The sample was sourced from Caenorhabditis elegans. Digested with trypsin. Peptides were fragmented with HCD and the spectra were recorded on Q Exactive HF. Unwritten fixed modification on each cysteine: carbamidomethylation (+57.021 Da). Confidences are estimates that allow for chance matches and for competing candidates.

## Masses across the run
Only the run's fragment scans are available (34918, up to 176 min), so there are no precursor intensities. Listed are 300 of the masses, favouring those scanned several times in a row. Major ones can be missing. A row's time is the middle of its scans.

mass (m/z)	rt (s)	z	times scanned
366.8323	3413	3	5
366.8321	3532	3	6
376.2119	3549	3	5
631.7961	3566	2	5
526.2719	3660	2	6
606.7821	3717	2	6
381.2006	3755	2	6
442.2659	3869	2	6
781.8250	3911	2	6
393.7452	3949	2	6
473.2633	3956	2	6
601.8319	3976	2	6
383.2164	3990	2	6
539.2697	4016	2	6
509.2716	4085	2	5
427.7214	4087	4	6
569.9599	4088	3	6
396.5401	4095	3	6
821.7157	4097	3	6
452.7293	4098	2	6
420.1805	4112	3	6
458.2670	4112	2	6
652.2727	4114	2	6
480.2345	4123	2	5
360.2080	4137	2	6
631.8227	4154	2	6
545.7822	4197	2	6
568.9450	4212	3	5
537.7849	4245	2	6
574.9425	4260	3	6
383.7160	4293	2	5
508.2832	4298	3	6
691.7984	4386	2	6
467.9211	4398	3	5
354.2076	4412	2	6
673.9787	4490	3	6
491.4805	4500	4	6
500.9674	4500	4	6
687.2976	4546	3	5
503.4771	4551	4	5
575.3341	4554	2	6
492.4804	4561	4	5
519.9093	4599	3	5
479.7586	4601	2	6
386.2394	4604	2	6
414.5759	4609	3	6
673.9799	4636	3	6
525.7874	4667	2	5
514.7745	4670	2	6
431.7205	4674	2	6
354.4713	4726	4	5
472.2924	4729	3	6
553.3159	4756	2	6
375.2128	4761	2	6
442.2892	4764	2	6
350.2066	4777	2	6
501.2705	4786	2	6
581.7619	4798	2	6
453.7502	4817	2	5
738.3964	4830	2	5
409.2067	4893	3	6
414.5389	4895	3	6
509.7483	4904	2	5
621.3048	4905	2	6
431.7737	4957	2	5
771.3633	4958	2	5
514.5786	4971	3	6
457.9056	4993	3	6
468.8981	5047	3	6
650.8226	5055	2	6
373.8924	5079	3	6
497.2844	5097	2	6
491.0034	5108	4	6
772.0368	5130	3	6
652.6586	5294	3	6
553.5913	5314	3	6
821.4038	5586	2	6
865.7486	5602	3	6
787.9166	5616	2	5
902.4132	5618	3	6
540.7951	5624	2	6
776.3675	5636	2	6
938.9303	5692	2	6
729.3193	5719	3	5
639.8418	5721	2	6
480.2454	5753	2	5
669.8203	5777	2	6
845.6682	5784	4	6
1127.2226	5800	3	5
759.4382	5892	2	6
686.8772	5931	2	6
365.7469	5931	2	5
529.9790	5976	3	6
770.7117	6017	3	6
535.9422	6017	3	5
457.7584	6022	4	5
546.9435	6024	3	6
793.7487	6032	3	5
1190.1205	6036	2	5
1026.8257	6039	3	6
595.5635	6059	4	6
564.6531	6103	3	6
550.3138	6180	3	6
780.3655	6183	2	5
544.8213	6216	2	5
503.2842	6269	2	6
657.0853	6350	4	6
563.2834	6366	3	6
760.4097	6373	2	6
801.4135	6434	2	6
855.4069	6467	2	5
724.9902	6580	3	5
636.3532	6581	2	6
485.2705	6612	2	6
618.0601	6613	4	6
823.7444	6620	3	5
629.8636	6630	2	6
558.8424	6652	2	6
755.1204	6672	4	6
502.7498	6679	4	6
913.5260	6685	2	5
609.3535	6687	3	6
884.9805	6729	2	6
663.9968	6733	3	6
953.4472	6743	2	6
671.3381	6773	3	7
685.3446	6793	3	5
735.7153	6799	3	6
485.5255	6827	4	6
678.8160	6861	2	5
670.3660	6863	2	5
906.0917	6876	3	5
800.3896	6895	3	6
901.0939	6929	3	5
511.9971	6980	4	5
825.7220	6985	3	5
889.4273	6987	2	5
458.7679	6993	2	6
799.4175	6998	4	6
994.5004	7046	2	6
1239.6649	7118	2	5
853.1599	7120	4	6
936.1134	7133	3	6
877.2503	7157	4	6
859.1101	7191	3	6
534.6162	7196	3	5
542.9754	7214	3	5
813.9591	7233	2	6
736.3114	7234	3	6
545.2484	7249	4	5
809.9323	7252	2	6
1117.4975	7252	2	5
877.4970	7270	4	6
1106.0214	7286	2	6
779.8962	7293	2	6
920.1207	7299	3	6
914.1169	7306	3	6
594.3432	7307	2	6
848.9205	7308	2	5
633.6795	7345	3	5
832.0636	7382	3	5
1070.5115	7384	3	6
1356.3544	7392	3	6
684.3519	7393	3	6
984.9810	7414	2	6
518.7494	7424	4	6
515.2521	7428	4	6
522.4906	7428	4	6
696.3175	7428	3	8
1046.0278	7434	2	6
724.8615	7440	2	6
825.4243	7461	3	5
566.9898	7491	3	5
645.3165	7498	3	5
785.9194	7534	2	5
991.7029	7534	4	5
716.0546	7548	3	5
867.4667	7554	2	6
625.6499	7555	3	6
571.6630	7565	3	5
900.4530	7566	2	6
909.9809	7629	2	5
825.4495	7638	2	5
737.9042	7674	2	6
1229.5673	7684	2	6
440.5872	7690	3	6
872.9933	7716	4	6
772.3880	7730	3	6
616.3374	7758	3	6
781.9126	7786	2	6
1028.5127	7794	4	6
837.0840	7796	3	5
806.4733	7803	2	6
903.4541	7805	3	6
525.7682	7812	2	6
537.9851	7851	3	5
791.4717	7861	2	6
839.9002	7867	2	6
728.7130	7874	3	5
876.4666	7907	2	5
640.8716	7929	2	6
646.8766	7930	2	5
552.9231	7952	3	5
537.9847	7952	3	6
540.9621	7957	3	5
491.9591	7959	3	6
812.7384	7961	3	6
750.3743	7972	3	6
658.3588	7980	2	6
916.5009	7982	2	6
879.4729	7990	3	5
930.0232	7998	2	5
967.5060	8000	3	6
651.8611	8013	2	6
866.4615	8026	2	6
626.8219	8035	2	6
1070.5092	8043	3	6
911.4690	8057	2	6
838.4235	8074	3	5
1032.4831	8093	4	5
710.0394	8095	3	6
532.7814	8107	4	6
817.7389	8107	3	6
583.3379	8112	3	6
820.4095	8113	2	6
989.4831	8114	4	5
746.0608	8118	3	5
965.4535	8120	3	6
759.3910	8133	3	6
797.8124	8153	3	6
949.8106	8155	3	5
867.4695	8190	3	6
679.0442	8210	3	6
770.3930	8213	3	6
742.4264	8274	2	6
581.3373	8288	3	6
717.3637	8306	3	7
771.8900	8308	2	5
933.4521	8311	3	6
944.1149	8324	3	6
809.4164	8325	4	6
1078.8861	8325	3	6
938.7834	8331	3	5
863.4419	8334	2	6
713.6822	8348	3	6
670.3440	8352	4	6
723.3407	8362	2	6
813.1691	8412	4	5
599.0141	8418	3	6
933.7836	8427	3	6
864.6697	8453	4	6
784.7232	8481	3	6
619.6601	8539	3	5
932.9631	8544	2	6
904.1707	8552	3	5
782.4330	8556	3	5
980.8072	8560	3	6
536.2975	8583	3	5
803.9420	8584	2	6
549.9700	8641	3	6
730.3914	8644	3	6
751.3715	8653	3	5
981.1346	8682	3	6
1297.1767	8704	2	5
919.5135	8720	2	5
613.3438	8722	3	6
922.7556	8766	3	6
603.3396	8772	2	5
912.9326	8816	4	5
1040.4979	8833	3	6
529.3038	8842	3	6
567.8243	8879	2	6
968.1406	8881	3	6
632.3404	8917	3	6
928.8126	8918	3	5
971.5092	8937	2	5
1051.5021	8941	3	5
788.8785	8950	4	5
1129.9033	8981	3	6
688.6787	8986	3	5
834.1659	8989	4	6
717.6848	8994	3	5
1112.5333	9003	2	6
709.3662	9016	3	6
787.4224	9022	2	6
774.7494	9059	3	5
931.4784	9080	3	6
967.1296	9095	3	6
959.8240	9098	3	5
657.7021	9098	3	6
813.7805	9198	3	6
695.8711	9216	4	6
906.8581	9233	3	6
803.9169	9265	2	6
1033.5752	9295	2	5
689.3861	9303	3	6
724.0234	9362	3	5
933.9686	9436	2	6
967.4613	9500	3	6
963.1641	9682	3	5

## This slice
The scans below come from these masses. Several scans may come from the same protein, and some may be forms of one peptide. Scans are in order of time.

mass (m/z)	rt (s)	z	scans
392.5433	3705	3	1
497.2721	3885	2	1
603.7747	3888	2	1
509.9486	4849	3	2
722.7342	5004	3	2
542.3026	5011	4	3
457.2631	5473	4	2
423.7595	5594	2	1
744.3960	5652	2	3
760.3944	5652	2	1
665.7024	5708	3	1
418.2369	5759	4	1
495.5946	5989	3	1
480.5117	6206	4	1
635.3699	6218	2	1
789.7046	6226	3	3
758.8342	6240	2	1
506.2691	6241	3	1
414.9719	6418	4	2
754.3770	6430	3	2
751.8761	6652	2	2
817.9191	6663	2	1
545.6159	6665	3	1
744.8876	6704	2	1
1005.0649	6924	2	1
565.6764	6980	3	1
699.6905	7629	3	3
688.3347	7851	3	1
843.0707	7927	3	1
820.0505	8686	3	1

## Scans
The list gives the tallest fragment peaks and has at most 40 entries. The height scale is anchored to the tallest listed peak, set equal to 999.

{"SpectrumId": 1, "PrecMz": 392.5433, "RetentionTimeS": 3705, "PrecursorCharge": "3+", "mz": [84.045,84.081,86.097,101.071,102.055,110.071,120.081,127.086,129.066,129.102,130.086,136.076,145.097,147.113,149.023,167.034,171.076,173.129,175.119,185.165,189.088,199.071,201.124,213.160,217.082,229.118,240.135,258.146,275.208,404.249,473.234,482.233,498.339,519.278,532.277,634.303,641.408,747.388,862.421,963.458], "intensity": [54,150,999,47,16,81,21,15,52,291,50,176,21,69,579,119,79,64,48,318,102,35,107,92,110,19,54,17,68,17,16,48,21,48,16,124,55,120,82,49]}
Fragment ions: 84.045 -> Imm-E-H2O, 84.081 -> Imm-K-NH3, 86.097 -> Imm-L/I, 102.055 -> Imm-E, 129.102 -> y1-H2O, 130.086 -> y1-NH3, 147.113 -> y1, 173.129 -> internal-VT-CO, 185.165 -> a2, 189.088 -> internal-TD-CO, 199.071 -> internal-TD-H2O, 201.124 -> internal-VT, 213.160 -> b2, 217.082 -> internal-TD, 229.118 -> internal-DI, 240.135 -> internal-EK-H2O, 258.146 -> internal-EK, 275.208 -> y2, 404.249 -> y3, 473.234 -> y8-H2O 2+, 482.233 -> y8 2+, 519.278 -> y4, 634.303 -> y5, 747.388 -> y6, 862.421 -> y7, 963.458 -> y8
ID: IVTDIDDEKK (0.99)

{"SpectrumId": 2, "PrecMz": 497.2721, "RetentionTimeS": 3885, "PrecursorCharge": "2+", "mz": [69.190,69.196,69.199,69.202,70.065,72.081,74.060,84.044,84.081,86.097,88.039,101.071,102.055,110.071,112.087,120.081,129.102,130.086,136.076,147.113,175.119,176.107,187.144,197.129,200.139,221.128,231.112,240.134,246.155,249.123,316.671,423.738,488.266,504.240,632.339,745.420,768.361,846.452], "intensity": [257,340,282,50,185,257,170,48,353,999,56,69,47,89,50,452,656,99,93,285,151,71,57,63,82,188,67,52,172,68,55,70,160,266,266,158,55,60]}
Fragment ions: 74.060 -> Imm-T, 84.044 -> Imm-E-H2O, 84.081 -> Imm-K-NH3, 86.097 -> Imm-L/I, 102.055 -> Imm-E, 112.087 -> Imm-R-NH3, 120.081 -> Imm-F, 175.119 -> y1, 221.128 -> a2, 231.112 -> b2-H2O, 246.155 -> y2, 249.123 -> b2, 316.671 -> y5 2+, 423.738 -> y7 2+, 488.266 -> p-H2O 2+, 504.240 -> y4, 632.339 -> y5, 745.420 -> y6
ID: FTIKEEAR (0.99)

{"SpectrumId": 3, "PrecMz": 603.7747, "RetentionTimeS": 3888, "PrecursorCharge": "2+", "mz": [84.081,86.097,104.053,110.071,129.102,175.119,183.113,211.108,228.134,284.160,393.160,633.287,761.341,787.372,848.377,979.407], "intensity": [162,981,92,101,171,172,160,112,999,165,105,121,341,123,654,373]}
Fragment ions: 86.097 -> Imm-L/I, 104.053 -> Imm-M, 175.119 -> y1, 211.108 -> b2-NH3, 228.134 -> b2, 633.287 -> y5, 761.341 -> y6, 848.377 -> y7, 979.407 -> y8
ID: LNMSQEEAER (0.99)

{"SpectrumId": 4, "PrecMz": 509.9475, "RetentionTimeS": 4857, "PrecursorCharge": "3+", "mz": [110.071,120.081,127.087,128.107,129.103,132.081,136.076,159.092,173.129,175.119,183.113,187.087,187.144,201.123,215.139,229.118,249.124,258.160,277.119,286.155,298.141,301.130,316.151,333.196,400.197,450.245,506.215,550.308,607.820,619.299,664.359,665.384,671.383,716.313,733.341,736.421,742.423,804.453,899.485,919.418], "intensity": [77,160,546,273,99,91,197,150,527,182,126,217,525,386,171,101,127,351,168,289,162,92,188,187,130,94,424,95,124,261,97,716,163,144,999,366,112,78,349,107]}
Fragment ions: 110.071 -> Imm-H, 136.076 -> Imm-Y, 173.129 -> a2, 175.119 -> y1, 183.113 -> b2-H2O, 201.123 -> b2, 298.141 -> internal-LDS-H2O, 316.151 -> internal-LDS, 333.196 -> y6 2+, 450.245 -> y8 2+, 550.308 -> y10 2+, 607.820 -> y11 2+, 664.359 -> y12 2+, 665.384 -> y6, 736.421 -> y7, 899.485 -> y8
ID: VTLDSLYAPHAGKR (0.99)
Likely interfering peptide: VWNLGNCR/2 at m/z 509.75, with 286.155 -> b2, 400.197 -> b3, 506.215 -> y4, 619.299 -> y5, 733.341 -> y6, 919.418 -> y7

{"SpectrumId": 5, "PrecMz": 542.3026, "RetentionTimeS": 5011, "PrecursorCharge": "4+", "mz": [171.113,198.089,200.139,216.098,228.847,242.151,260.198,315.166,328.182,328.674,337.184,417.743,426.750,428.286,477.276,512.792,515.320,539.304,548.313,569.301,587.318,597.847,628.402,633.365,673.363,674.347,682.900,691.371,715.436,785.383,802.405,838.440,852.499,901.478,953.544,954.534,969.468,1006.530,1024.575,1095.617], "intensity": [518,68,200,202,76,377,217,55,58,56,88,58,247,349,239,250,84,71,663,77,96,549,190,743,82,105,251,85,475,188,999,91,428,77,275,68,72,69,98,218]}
Fragment ions: 171.113 -> internal-VA, 198.089 -> internal-SQ-H2O, 200.139 -> b2, 216.098 -> internal-SQ, 242.151 -> internal-AVA, 260.198 -> y2, 315.166 -> internal-SQV, 328.674 -> b7-H2O 2+, 417.743 -> y8-H2O 2+, 426.750 -> y8 2+, 428.286 -> y4, 477.276 -> y9 2+, 512.792 -> y10 2+, 515.320 -> y5, 539.304 -> y11-H2O 2+, 548.313 -> y11 2+, 569.301 -> b6-H2O, 587.318 -> b6, 597.847 -> y12 2+, 628.402 -> y6, 633.365 -> y13 2+, 674.347 -> b7, 682.900 -> y14 2+, 715.436 -> y7, 785.383 -> b8-NH3, 802.405 -> b8, 852.499 -> y8, 901.478 -> b9, 953.544 -> y9, 1024.575 -> y10, 1095.617 -> y11
ID: AKVNSSSQVAVAATHSLSPALK (0.99)

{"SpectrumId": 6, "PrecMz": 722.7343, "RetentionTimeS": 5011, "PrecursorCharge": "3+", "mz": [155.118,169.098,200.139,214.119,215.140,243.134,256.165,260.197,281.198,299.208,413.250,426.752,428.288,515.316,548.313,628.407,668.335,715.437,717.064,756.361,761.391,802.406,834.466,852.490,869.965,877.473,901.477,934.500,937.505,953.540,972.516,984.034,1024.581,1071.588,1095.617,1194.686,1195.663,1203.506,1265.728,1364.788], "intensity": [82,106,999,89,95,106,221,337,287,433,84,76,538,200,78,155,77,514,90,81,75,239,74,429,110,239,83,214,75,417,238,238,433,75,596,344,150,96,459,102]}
The same neutral mass as scan 5, at another charge and at about the same time. The peaks in common include that scan's y6, y7, y8, y8 2+, y9, y10, y11 and y11 2+.
Fragment ions: 169.098 -> internal-PA, 200.139 -> b2, 214.119 -> internal-VN, 260.197 -> y2, 281.198 -> b3-H2O, 299.208 -> b3, 413.250 -> b4, 426.752 -> y8 2+, 428.288 -> y4, 515.316 -> y5, 548.313 -> y11 2+, 628.407 -> y6, 715.437 -> y7, 717.064 -> p-NH3 3+, 761.391 -> b16-NH3 2+, 802.406 -> b8, 852.490 -> y8, 869.965 -> b18 2+, 877.473 -> y18 2+, 901.477 -> b9, 934.500 -> y19 2+, 953.540 -> y9, 972.516 -> b10, 984.034 -> y20 2+, 1024.581 -> y10, 1071.588 -> b11, 1095.617 -> y11, 1194.686 -> y12, 1265.728 -> y13, 1364.788 -> y14
ID: AKVNSSSQVAVAATHSLSPALK (0.99)

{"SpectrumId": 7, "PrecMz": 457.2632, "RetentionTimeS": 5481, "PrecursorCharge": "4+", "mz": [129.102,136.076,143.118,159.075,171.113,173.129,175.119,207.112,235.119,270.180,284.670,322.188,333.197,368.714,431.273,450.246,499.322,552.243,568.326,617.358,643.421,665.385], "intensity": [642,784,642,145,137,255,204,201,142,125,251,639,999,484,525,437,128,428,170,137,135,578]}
Against scan 4, this peptide measures about 298.20 Da heavier. Recurring here: that scan's y1, y6, y6 2+ and y8 2+. Shifted by that mass: scan 4's b2 to 499.322 (b5 here).
Fragment ions: 136.076 -> Imm-Y, 143.118 -> a2, 171.113 -> b2, 175.119 -> y1, 235.119 -> internal-PH, 284.670 -> y5 2+, 333.197 -> y6 2+, 368.714 -> y7 2+, 431.273 -> y4, 450.246 -> y8 2+, 499.322 -> b5, 665.385 -> y6
ID: GLKVTLDSLYAPHAGKR (0.99)

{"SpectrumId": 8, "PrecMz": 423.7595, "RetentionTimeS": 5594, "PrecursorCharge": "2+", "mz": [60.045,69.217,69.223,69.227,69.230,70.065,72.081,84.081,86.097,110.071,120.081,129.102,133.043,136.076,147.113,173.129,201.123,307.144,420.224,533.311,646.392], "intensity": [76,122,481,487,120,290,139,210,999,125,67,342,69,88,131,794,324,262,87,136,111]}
Fragment ions: 60.045 -> a1, 84.081 -> Imm-K-NH3, 86.097 -> Imm-L/I, 129.102 -> y1-H2O, 133.043 -> Imm-C(cam), 147.113 -> y1, 173.129 -> a2, 201.123 -> b2, 307.144 -> y2, 420.224 -> y3, 533.311 -> y4, 646.392 -> y5
ID: SLILLCK (0.95)

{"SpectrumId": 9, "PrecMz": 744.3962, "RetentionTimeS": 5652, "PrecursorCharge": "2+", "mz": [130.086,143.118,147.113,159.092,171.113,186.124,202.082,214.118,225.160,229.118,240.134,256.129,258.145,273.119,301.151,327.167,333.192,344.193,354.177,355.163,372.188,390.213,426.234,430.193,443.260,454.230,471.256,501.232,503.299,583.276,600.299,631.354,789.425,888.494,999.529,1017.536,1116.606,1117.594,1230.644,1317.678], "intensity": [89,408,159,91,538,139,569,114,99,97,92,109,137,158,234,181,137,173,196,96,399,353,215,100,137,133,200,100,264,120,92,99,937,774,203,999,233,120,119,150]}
Fragment ions: 130.086 -> y1-NH3, 143.118 -> a2, 147.113 -> y1, 159.092 -> Imm-W, 171.113 -> b2, 186.124 -> internal-NV-CO, 202.082 -> internal-SN, 214.118 -> internal-NV, 229.118 -> internal-VE, 240.134 -> b3-H2O, 258.145 -> b3, 273.119 -> internal-ASN, 301.151 -> internal-SNV, 333.192 -> y2, 344.193 -> a4, 354.177 -> b4-H2O, 355.163 -> b4-NH3, 372.188 -> b4, 390.213 -> y3, 430.193 -> internal-SNVE, 443.260 -> a5, 454.230 -> b5-NH3, 471.256 -> b5, 503.299 -> y4, 583.276 -> b6-NH3, 600.299 -> b6, 631.354 -> y5, 789.425 -> y7, 888.494 -> y8, 999.529 -> y9-H2O, 1017.536 -> y9, 1116.606 -> y10, 1230.644 -> y11, 1317.678 -> y12
ID: VASNVEVGTQLGWK (0.99)

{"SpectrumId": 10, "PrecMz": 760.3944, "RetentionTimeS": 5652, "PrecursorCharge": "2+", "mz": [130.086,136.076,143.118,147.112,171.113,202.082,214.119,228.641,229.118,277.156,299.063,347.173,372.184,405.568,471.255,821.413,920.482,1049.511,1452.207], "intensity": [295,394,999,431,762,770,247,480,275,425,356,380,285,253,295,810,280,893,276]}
Fragment ions: 130.086 -> y1-NH3, 143.118 -> a2, 147.112 -> y1, 171.113 -> b2, 202.082 -> internal-SN, 214.119 -> internal-NV, 229.118 -> internal-VE, 347.173 -> y2-H2O, 372.184 -> b4, 471.255 -> b5, 821.413 -> y7, 920.482 -> y8
ID: VASNVEVGTQLGW(diox)K (0.35); else anything else (0.65)

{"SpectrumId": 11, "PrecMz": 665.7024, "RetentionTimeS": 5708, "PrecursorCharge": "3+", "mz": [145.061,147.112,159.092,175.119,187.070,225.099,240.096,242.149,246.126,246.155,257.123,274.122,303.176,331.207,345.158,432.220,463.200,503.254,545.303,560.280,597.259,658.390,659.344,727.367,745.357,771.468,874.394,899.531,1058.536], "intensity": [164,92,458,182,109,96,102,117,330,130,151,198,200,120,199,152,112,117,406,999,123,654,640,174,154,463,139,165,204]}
Fragment ions: 175.119 -> y1, 303.176 -> y2, 432.220 -> y3, 545.303 -> y4, 597.259 -> b5-NH3, 658.390 -> y5, 727.367 -> b6, 771.468 -> y6, 899.531 -> y7
ID: KENNQLLQQQILLEQR (0.99)

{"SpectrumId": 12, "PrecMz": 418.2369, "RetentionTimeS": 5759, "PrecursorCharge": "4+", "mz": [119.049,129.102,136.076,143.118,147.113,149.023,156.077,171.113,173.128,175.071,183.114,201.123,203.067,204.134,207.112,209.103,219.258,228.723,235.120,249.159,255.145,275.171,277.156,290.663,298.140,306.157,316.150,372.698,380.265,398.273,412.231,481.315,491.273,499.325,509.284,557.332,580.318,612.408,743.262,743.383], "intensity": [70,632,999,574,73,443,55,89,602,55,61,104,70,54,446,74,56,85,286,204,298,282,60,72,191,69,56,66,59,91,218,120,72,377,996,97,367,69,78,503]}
Against scan 7, this peptide measures about 156.11 Da lighter. Recurring here: scan 7's b2 and b5. Shifted by that mass, divided by the ion's charge: scan 7's y4 to 275.171 (y3 here), y6 to 509.284 (y5 here), y6 2+ to 255.145 (y5 2+ here), y7 2+ to 290.663 (y6 2+ here).
Fragment ions: 129.102 -> y1-H2O, 136.076 -> Imm-Y, 143.118 -> a2, 147.113 -> y1, 171.113 -> b2, 173.128 -> internal-VT-CO, 175.071 -> internal-DS-CO, 183.114 -> internal-VT-H2O, 201.123 -> internal-VT, 203.067 -> internal-DS, 204.134 -> y2, 209.103 -> internal-HA, 235.120 -> internal-PH, 249.159 -> internal-LY-CO, 255.145 -> y5 2+, 275.171 -> y3, 277.156 -> internal-LY, 290.663 -> y6 2+, 298.140 -> internal-LDS-H2O, 306.157 -> internal-APH, 316.150 -> internal-LDS, 380.265 -> b4-H2O, 398.273 -> b4, 412.231 -> y4, 481.315 -> b5-H2O, 499.325 -> b5, 509.284 -> y5, 580.318 -> y6, 612.408 -> b6, 743.383 -> y7
ID: GLKVTLDSLYAPHAGK (0.99)

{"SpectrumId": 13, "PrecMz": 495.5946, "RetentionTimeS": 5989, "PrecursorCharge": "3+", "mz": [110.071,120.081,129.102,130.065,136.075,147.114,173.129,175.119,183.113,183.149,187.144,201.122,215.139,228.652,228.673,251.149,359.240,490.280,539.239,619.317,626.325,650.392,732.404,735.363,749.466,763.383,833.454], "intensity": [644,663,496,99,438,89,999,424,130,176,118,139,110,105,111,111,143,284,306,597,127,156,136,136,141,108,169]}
Fragment ions: 110.071 -> Imm-H, 175.119 -> y1, 187.144 -> internal-IT-CO, 215.139 -> internal-IT, 251.149 -> b2, 359.240 -> y3, 490.280 -> y4, 539.239 -> b4, 619.317 -> y5, 732.404 -> y6, 735.363 -> b6-H2O, 833.454 -> y7
ID: IHQCITIEMLAR (0.99)

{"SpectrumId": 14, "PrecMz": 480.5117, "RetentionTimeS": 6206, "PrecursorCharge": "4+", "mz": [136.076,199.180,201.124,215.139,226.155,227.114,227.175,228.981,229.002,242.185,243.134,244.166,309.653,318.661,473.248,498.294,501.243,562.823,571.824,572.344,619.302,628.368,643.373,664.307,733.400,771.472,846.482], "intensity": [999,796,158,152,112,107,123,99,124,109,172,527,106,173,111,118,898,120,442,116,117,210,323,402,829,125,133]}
Fragment ions: 136.076 -> Imm-Y, 215.139 -> internal-TL, 226.155 -> y2-H2O, 227.114 -> b2-NH3, 242.185 -> internal-LK, 243.134 -> internal-LE, 244.166 -> y2, 473.248 -> a4, 498.294 -> y9-H2O 2+, 501.243 -> b4, 562.823 -> y10-H2O 2+, 571.824 -> y10 2+, 572.344 -> y5, 628.368 -> y11 2+, 643.373 -> y6, 664.307 -> b5, 771.472 -> y7
ID: SRQEYLEELKATLNPK (0.90)

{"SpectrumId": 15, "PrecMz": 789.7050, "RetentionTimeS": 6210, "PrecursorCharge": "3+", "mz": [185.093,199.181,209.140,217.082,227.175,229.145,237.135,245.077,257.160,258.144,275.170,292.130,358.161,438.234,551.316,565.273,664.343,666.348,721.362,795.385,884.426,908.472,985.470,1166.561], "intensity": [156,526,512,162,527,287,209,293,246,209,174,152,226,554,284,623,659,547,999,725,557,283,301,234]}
Fragment ions: 209.140 -> a2, 217.082 -> internal-TD, 237.135 -> b2, 245.077 -> internal-DE, 257.160 -> y2-H2O, 258.144 -> y2-NH3, 275.170 -> y2, 292.130 -> internal-YQ, 358.161 -> internal-LED, 438.234 -> y3, 551.316 -> y4, 565.273 -> b5, 664.343 -> b6, 666.348 -> y5, 721.362 -> b7, 795.385 -> y6, 884.426 -> b8, 908.472 -> y7, 985.470 -> b9, 1166.561 -> y9
ID: HVAEQVGYTTDEELEDLYQK (0.99)

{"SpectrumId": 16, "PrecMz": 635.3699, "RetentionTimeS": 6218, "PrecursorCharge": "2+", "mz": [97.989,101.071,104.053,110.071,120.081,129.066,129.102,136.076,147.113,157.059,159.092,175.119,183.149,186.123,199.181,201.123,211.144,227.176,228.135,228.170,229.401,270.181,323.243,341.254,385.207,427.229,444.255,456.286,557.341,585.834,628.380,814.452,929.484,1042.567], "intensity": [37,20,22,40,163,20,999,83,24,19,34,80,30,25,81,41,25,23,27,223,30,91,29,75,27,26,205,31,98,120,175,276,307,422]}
Fragment ions: 159.092 -> Imm-W, 175.119 -> y1, 211.144 -> b2-NH3, 228.170 -> b2, 323.243 -> b3-H2O, 341.254 -> b3, 427.229 -> y4-NH3, 444.255 -> y4, 456.286 -> b4, 557.341 -> y5, 585.834 -> y10 2+, 628.380 -> y6, 814.452 -> y7, 929.484 -> y8, 1042.567 -> y9
ID: VKLDWALPTAR (0.99)

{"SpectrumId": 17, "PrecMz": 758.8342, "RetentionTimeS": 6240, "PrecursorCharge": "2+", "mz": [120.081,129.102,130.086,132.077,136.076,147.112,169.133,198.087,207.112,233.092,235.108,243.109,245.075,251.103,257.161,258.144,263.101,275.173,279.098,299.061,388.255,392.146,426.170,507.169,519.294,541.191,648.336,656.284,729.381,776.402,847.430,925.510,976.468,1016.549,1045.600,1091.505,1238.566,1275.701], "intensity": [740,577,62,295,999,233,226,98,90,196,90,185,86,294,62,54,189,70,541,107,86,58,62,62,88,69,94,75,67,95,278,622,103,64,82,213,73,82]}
Fragment ions: 120.081 -> Imm-F, 129.102 -> y1-H2O, 130.086 -> y1-NH3, 136.076 -> Imm-Y, 147.112 -> y1, 235.108 -> internal-DF-CO, 245.075 -> internal-DE, 251.103 -> a2, 257.161 -> y2-H2O, 258.144 -> y2-NH3, 263.101 -> internal-DF, 275.173 -> y2, 279.098 -> b2, 388.255 -> y3, 392.146 -> internal-FDE, 426.170 -> b3, 507.169 -> internal-DFDE, 519.294 -> y4, 541.191 -> b4, 648.336 -> y5, 776.402 -> y6, 847.430 -> y7, 976.468 -> y8, 1091.505 -> y9, 1238.566 -> y10
ID: YDFDEAQEMLQK (0.99)

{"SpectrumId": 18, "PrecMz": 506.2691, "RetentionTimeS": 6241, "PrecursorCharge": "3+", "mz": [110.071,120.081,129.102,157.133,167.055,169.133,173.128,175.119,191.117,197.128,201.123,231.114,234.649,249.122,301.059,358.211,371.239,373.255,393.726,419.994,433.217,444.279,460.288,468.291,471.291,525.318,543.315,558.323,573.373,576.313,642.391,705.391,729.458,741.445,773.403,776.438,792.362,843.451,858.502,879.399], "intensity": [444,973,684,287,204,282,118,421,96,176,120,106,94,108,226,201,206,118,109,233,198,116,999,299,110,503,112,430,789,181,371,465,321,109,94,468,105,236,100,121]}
Fragment ions: 120.081 -> Imm-F, 175.119 -> y1, 234.649 -> y4 2+, 371.239 -> y3, 433.217 -> b3, 468.291 -> y4, 525.318 -> y5, 792.362 -> b6, 879.399 -> b7
ID: RFEPFDSLGPPVR (0.99)
Likely interfering peptide: KITQSVEGVLSVVR/3 at m/z 505.63, with 373.255 -> y3, 460.288 -> y4, 471.291 -> b4, 558.323 -> b5, 573.373 -> y5, 729.458 -> y7, 843.451 -> b8, 858.502 -> y8

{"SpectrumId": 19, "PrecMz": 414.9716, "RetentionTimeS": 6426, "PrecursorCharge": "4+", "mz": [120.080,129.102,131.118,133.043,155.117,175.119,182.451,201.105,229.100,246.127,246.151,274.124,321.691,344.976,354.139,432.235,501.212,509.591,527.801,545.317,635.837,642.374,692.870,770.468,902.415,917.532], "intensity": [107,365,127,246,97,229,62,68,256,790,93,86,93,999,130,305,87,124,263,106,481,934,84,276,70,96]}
Fragment ions: 120.080 -> Imm-F, 133.043 -> Imm-C(cam), 175.119 -> y1, 246.127 -> a2, 274.124 -> b2, 321.691 -> y5 2+, 354.139 -> internal-SEH, 432.235 -> y3, 501.212 -> internal-SEHF, 527.801 -> y8 2+, 545.317 -> y4, 635.837 -> y10 2+, 642.374 -> y5, 770.468 -> y6, 917.532 -> y7
ID: ICLSEHFKPLWAR (0.99)

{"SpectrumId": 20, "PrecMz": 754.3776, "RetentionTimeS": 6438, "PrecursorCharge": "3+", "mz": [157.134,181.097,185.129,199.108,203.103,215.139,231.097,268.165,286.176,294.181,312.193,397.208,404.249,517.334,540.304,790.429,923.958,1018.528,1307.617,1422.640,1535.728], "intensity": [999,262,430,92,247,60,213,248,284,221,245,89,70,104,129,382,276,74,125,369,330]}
Fragment ions: 157.134 -> a2, 181.097 -> internal-PT-H2O, 185.129 -> b2, 199.108 -> internal-PT, 203.103 -> internal-TE-CO, 215.139 -> internal-IT, 231.097 -> internal-TE, 268.165 -> b3-H2O, 286.176 -> b3, 294.181 -> internal-PTI-H2O, 312.193 -> internal-PTI, 397.208 -> b4-H2O, 404.249 -> y3, 517.334 -> y4, 540.304 -> internal-PTILD, 790.429 -> y7, 923.958 -> y16 2+, 1307.617 -> y11, 1422.640 -> y12, 1535.728 -> y13
ID: AITEPTILDECDISADIKEK (0.99)

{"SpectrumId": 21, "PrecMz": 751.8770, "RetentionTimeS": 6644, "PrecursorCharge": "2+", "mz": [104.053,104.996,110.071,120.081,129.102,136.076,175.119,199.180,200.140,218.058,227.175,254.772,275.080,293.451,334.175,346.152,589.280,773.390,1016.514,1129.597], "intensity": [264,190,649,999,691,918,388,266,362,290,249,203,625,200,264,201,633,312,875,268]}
Fragment ions: 104.053 -> Imm-M, 175.119 -> y1, 218.058 -> b2, 275.080 -> b3, 589.280 -> y5, 773.390 -> y7, 1016.514 -> y10, 1129.597 -> y11
ID: GCGVLSGVAIPGMER (0.99)

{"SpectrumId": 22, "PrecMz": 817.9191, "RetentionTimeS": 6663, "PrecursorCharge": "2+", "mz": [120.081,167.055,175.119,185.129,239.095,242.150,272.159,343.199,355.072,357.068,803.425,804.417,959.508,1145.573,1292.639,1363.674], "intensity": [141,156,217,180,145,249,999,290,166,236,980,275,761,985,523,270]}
Fragment ions: 120.081 -> Imm-F, 175.119 -> y1, 185.129 -> internal-AI, 272.159 -> b3, 343.199 -> b4, 803.425 -> y7, 959.508 -> y9, 1145.573 -> y11, 1292.639 -> y12, 1363.674 -> y13
ID: SAIAFGEGVGANIICR (0.90)

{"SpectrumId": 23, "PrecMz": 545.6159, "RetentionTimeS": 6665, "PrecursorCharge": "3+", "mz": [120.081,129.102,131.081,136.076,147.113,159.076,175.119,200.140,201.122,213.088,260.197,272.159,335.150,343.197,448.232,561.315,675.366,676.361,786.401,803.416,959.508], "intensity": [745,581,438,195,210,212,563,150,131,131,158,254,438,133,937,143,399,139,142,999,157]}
The same neutral mass as scan 22, at another charge and at about the same time. Recurring here: that scan's b3, b4, y1, y7 and y9.
Fragment ions: 120.081 -> Imm-F, 131.081 -> a2, 159.076 -> b2, 175.119 -> y1, 272.159 -> b3, 335.150 -> y2, 343.197 -> b4, 448.232 -> y3, 561.315 -> y4, 675.366 -> y5, 803.416 -> y7, 959.508 -> y9
ID: SAIAFGEGVGANIICR (0.99)

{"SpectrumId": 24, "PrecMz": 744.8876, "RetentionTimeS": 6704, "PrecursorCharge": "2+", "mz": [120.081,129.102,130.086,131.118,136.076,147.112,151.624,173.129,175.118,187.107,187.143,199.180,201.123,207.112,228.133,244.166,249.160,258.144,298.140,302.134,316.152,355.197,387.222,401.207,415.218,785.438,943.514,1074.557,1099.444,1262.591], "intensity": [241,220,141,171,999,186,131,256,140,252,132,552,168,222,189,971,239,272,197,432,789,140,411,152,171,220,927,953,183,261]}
Fragment ions: 129.102 -> y1-H2O, 130.086 -> y1-NH3, 147.112 -> y1, 173.129 -> a2, 201.123 -> b2, 244.166 -> y2, 298.140 -> b3-H2O, 302.134 -> internal-SDV, 316.152 -> b3, 355.197 -> y3-H2O, 387.222 -> a4, 401.207 -> internal-SAIE, 415.218 -> b4, 785.438 -> y7, 943.514 -> y9, 1074.557 -> y10
ID: LSDVMSAIELGEPK (0.99)

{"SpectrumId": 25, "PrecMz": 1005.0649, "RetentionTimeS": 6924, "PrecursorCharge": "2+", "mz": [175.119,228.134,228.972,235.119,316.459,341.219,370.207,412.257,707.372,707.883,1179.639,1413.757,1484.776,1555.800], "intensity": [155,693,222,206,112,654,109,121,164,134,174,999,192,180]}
Fragment ions: 175.119 -> y1, 228.134 -> b2, 235.119 -> internal-PH, 341.219 -> b3, 412.257 -> internal-NLIA, 707.372 -> y12 2+, 1179.639 -> y10, 1413.757 -> y12, 1484.776 -> y13, 1555.800 -> y14
ID: INLIAAPHFVVTTQTLDR (0.90)

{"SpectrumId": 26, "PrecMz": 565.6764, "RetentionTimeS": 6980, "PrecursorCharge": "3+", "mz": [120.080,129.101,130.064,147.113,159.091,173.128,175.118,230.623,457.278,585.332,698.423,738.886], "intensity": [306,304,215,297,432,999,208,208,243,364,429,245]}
Fragment ions: 129.101 -> y1-H2O, 147.113 -> y1, 457.278 -> b5, 585.332 -> b6, 698.423 -> b7
ID: KSAVAQLIQVSLNPVK (0.90)

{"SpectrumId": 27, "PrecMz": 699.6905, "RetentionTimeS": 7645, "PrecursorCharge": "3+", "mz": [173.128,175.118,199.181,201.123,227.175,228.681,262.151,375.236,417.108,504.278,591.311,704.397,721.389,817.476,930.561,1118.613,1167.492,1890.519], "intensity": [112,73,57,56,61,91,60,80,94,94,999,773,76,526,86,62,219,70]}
Fragment ions: 173.128 -> a2, 175.118 -> y1, 199.181 -> internal-IL-CO, 201.123 -> b2, 227.175 -> internal-IL, 262.151 -> y2, 375.236 -> y3, 504.278 -> y4, 591.311 -> y5, 704.397 -> y6, 817.476 -> y7, 930.561 -> y8, 1118.613 -> y10, 1167.492 -> b10
ID: LSEYNDKEGMILLSELSR (0.99)

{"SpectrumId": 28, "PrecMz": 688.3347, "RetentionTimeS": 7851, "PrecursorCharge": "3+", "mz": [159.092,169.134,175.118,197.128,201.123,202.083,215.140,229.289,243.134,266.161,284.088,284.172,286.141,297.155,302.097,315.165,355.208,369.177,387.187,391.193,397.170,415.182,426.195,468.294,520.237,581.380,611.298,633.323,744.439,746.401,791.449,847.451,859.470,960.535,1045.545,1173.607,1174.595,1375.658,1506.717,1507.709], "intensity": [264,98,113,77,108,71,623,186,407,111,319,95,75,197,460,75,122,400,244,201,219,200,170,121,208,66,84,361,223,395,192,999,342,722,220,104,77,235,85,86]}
Fragment ions: 159.092 -> Imm-W, 215.140 -> a2, 243.134 -> b2, 266.161 -> y2-H2O, 284.172 -> y2, 297.155 -> internal-NSI-H2O, 315.165 -> internal-NSI, 355.208 -> y3, 426.195 -> b4-H2O, 468.294 -> y4, 581.380 -> y5, 744.439 -> y6, 859.470 -> y7, 1045.545 -> y8, 1173.607 -> y10, 1375.658 -> y12, 1506.717 -> y13, 1507.709 -> y13 isotope
ID: LENSIMSDGAWDYLLAHK (0.99)
Likely interfering peptide: EGDILTLLESER/2 at m/z 687.86, with 175.118 -> y1, 302.097 -> b3, 391.193 -> y3, 415.182 -> b4, 520.237 -> y4, 633.323 -> y5, 746.401 -> y6, 847.451 -> y7, 960.535 -> y8

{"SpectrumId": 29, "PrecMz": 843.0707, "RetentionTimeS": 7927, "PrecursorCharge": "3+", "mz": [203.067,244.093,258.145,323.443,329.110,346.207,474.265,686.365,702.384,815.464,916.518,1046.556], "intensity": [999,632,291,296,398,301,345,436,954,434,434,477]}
Fragment ions: 203.067 -> b2, 244.093 -> internal-DQ, 258.145 -> y2-NH3, 329.110 -> b4-H2O, 346.207 -> y3, 474.265 -> y4, 702.384 -> y6, 815.464 -> y7, 916.518 -> y8
ID: SDSGIDQMYEDKIETLIDQAQK (0.90)

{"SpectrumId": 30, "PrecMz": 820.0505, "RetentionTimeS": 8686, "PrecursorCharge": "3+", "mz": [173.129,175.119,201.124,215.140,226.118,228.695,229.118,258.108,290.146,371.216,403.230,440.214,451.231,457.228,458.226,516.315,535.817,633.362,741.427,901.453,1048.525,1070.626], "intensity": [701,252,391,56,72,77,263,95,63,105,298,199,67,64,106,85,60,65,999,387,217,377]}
Fragment ions: 173.129 -> a2, 175.119 -> y1, 201.124 -> b2, 226.118 -> internal-PQ, 229.118 -> internal-VE, 258.108 -> internal-ADA, 290.146 -> y2, 371.216 -> y6 2+, 403.230 -> y3, 440.214 -> b5-H2O, 451.231 -> y7 2+, 458.226 -> b5, 516.315 -> y4, 741.427 -> y6, 901.453 -> y7, 1048.525 -> y8
ID: SIADAVEYSLSNCFCPQILDR (0.90)

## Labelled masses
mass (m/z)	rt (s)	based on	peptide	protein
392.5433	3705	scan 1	IVTDIDDEKK	eif-2alpha
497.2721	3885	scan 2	FTIKEEAR	eif-2alpha
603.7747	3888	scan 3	LNMSQEEAER	eif-3.E
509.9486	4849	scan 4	VTLDSLYAPHAGKR	vdac-1
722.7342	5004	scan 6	AKVNSSSQVAVAATHSLSPALK	vdac-1
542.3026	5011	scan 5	AKVNSSSQVAVAATHSLSPALK	vdac-1
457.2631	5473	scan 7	GLKVTLDSLYAPHAGKR	vdac-1
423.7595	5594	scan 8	SLILLCK	ZK1073.1
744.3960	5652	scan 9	VASNVEVGTQLGWK	vdac-1
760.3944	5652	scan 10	VASNVEVGTQLGW(diox)K (only a guess)	vdac-1, if the peptide is right
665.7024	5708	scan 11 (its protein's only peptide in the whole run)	KENNQLLQQQILLEQR	oxa-1 (rests on one peptide)
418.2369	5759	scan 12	GLKVTLDSLYAPHAGK	vdac-1
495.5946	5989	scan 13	IHQCITIEMLAR	eif-3.E
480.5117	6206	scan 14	SRQEYLEELKATLNPK	ZK1073.1
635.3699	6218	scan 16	VKLDWALPTAR	vdac-1
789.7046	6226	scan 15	HVAEQVGYTTDEELEDLYQK	eif-2alpha
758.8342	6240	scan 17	YDFDEAQEMLQK	eif-3.E
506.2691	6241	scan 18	RFEPFDSLGPPVR	natc-1
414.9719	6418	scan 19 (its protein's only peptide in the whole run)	ICLSEHFKPLWAR	ufc-1 (rests on one peptide)
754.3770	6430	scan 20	AITEPTILDECDISADIKEK	eif-2alpha
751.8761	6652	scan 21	GCGVLSGVAIPGMER	ZK1073.1
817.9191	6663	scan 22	SAIAFGEGVGANIICR	ZK1073.1
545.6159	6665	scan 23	SAIAFGEGVGANIICR	ZK1073.1
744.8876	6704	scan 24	LSDVMSAIELGEPK	natc-1
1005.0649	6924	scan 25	INLIAAPHFVVTTQTLDR	eif-2alpha
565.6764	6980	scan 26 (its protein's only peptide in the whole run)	KSAVAQLIQVSLNPVK	PRKCA-binding protein (O18246) (rests on one peptide)
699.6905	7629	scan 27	LSEYNDKEGMILLSELSR	eif-2alpha
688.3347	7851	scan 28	LENSIMSDGAWDYLLAHK	ZK1073.1
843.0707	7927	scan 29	SDSGIDQMYEDKIETLIDQAQK	natc-1
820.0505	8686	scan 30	SIADAVEYSLSNCFCPQILDR	natc-1

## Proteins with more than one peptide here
- Scans 1, 2, 15, 20, 25 and 27: 6 peptides of Eukaryotic translation initiation factor 2 subunit 1 (eif-2alpha, Q9BKU3). These scans cover residues 33-50, 111-130, 152-171, 223-240 and 265-282 of its 342 residues.
- Scans 3, 13 and 17: 3 peptides of Eukaryotic translation initiation factor 3 subunit E (eif-3.E, O61820). These scans cover residues 301-312, 345-356 and 358-367 of its 432 residues.
- Scans 4, 5, 6, 7, 9, 12 and 16: 6 peptides of Probable voltage-dependent anion-selective channel (vdac-1, Q21752). These scans cover residues 95-111, 115-125, 198-211 and 235-256 of its 283 residues. Scan 10 may belong here too.
- Scans 8, 14, 21, 22, 23 and 28: 5 peptides of Uncharacterized protein ZK1073.1 (ZK1073.1, O02485). These scans cover residues 107-122, 159-176, 183-198 and 274-295 of its 325 residues.
- Scans 18, 24, 29 and 30: 4 peptides of Protein MAK10 homolog (natc-1, O17003). These scans cover residues 38-51, 447-467, 691-703 and 711-732 of its 799 residues.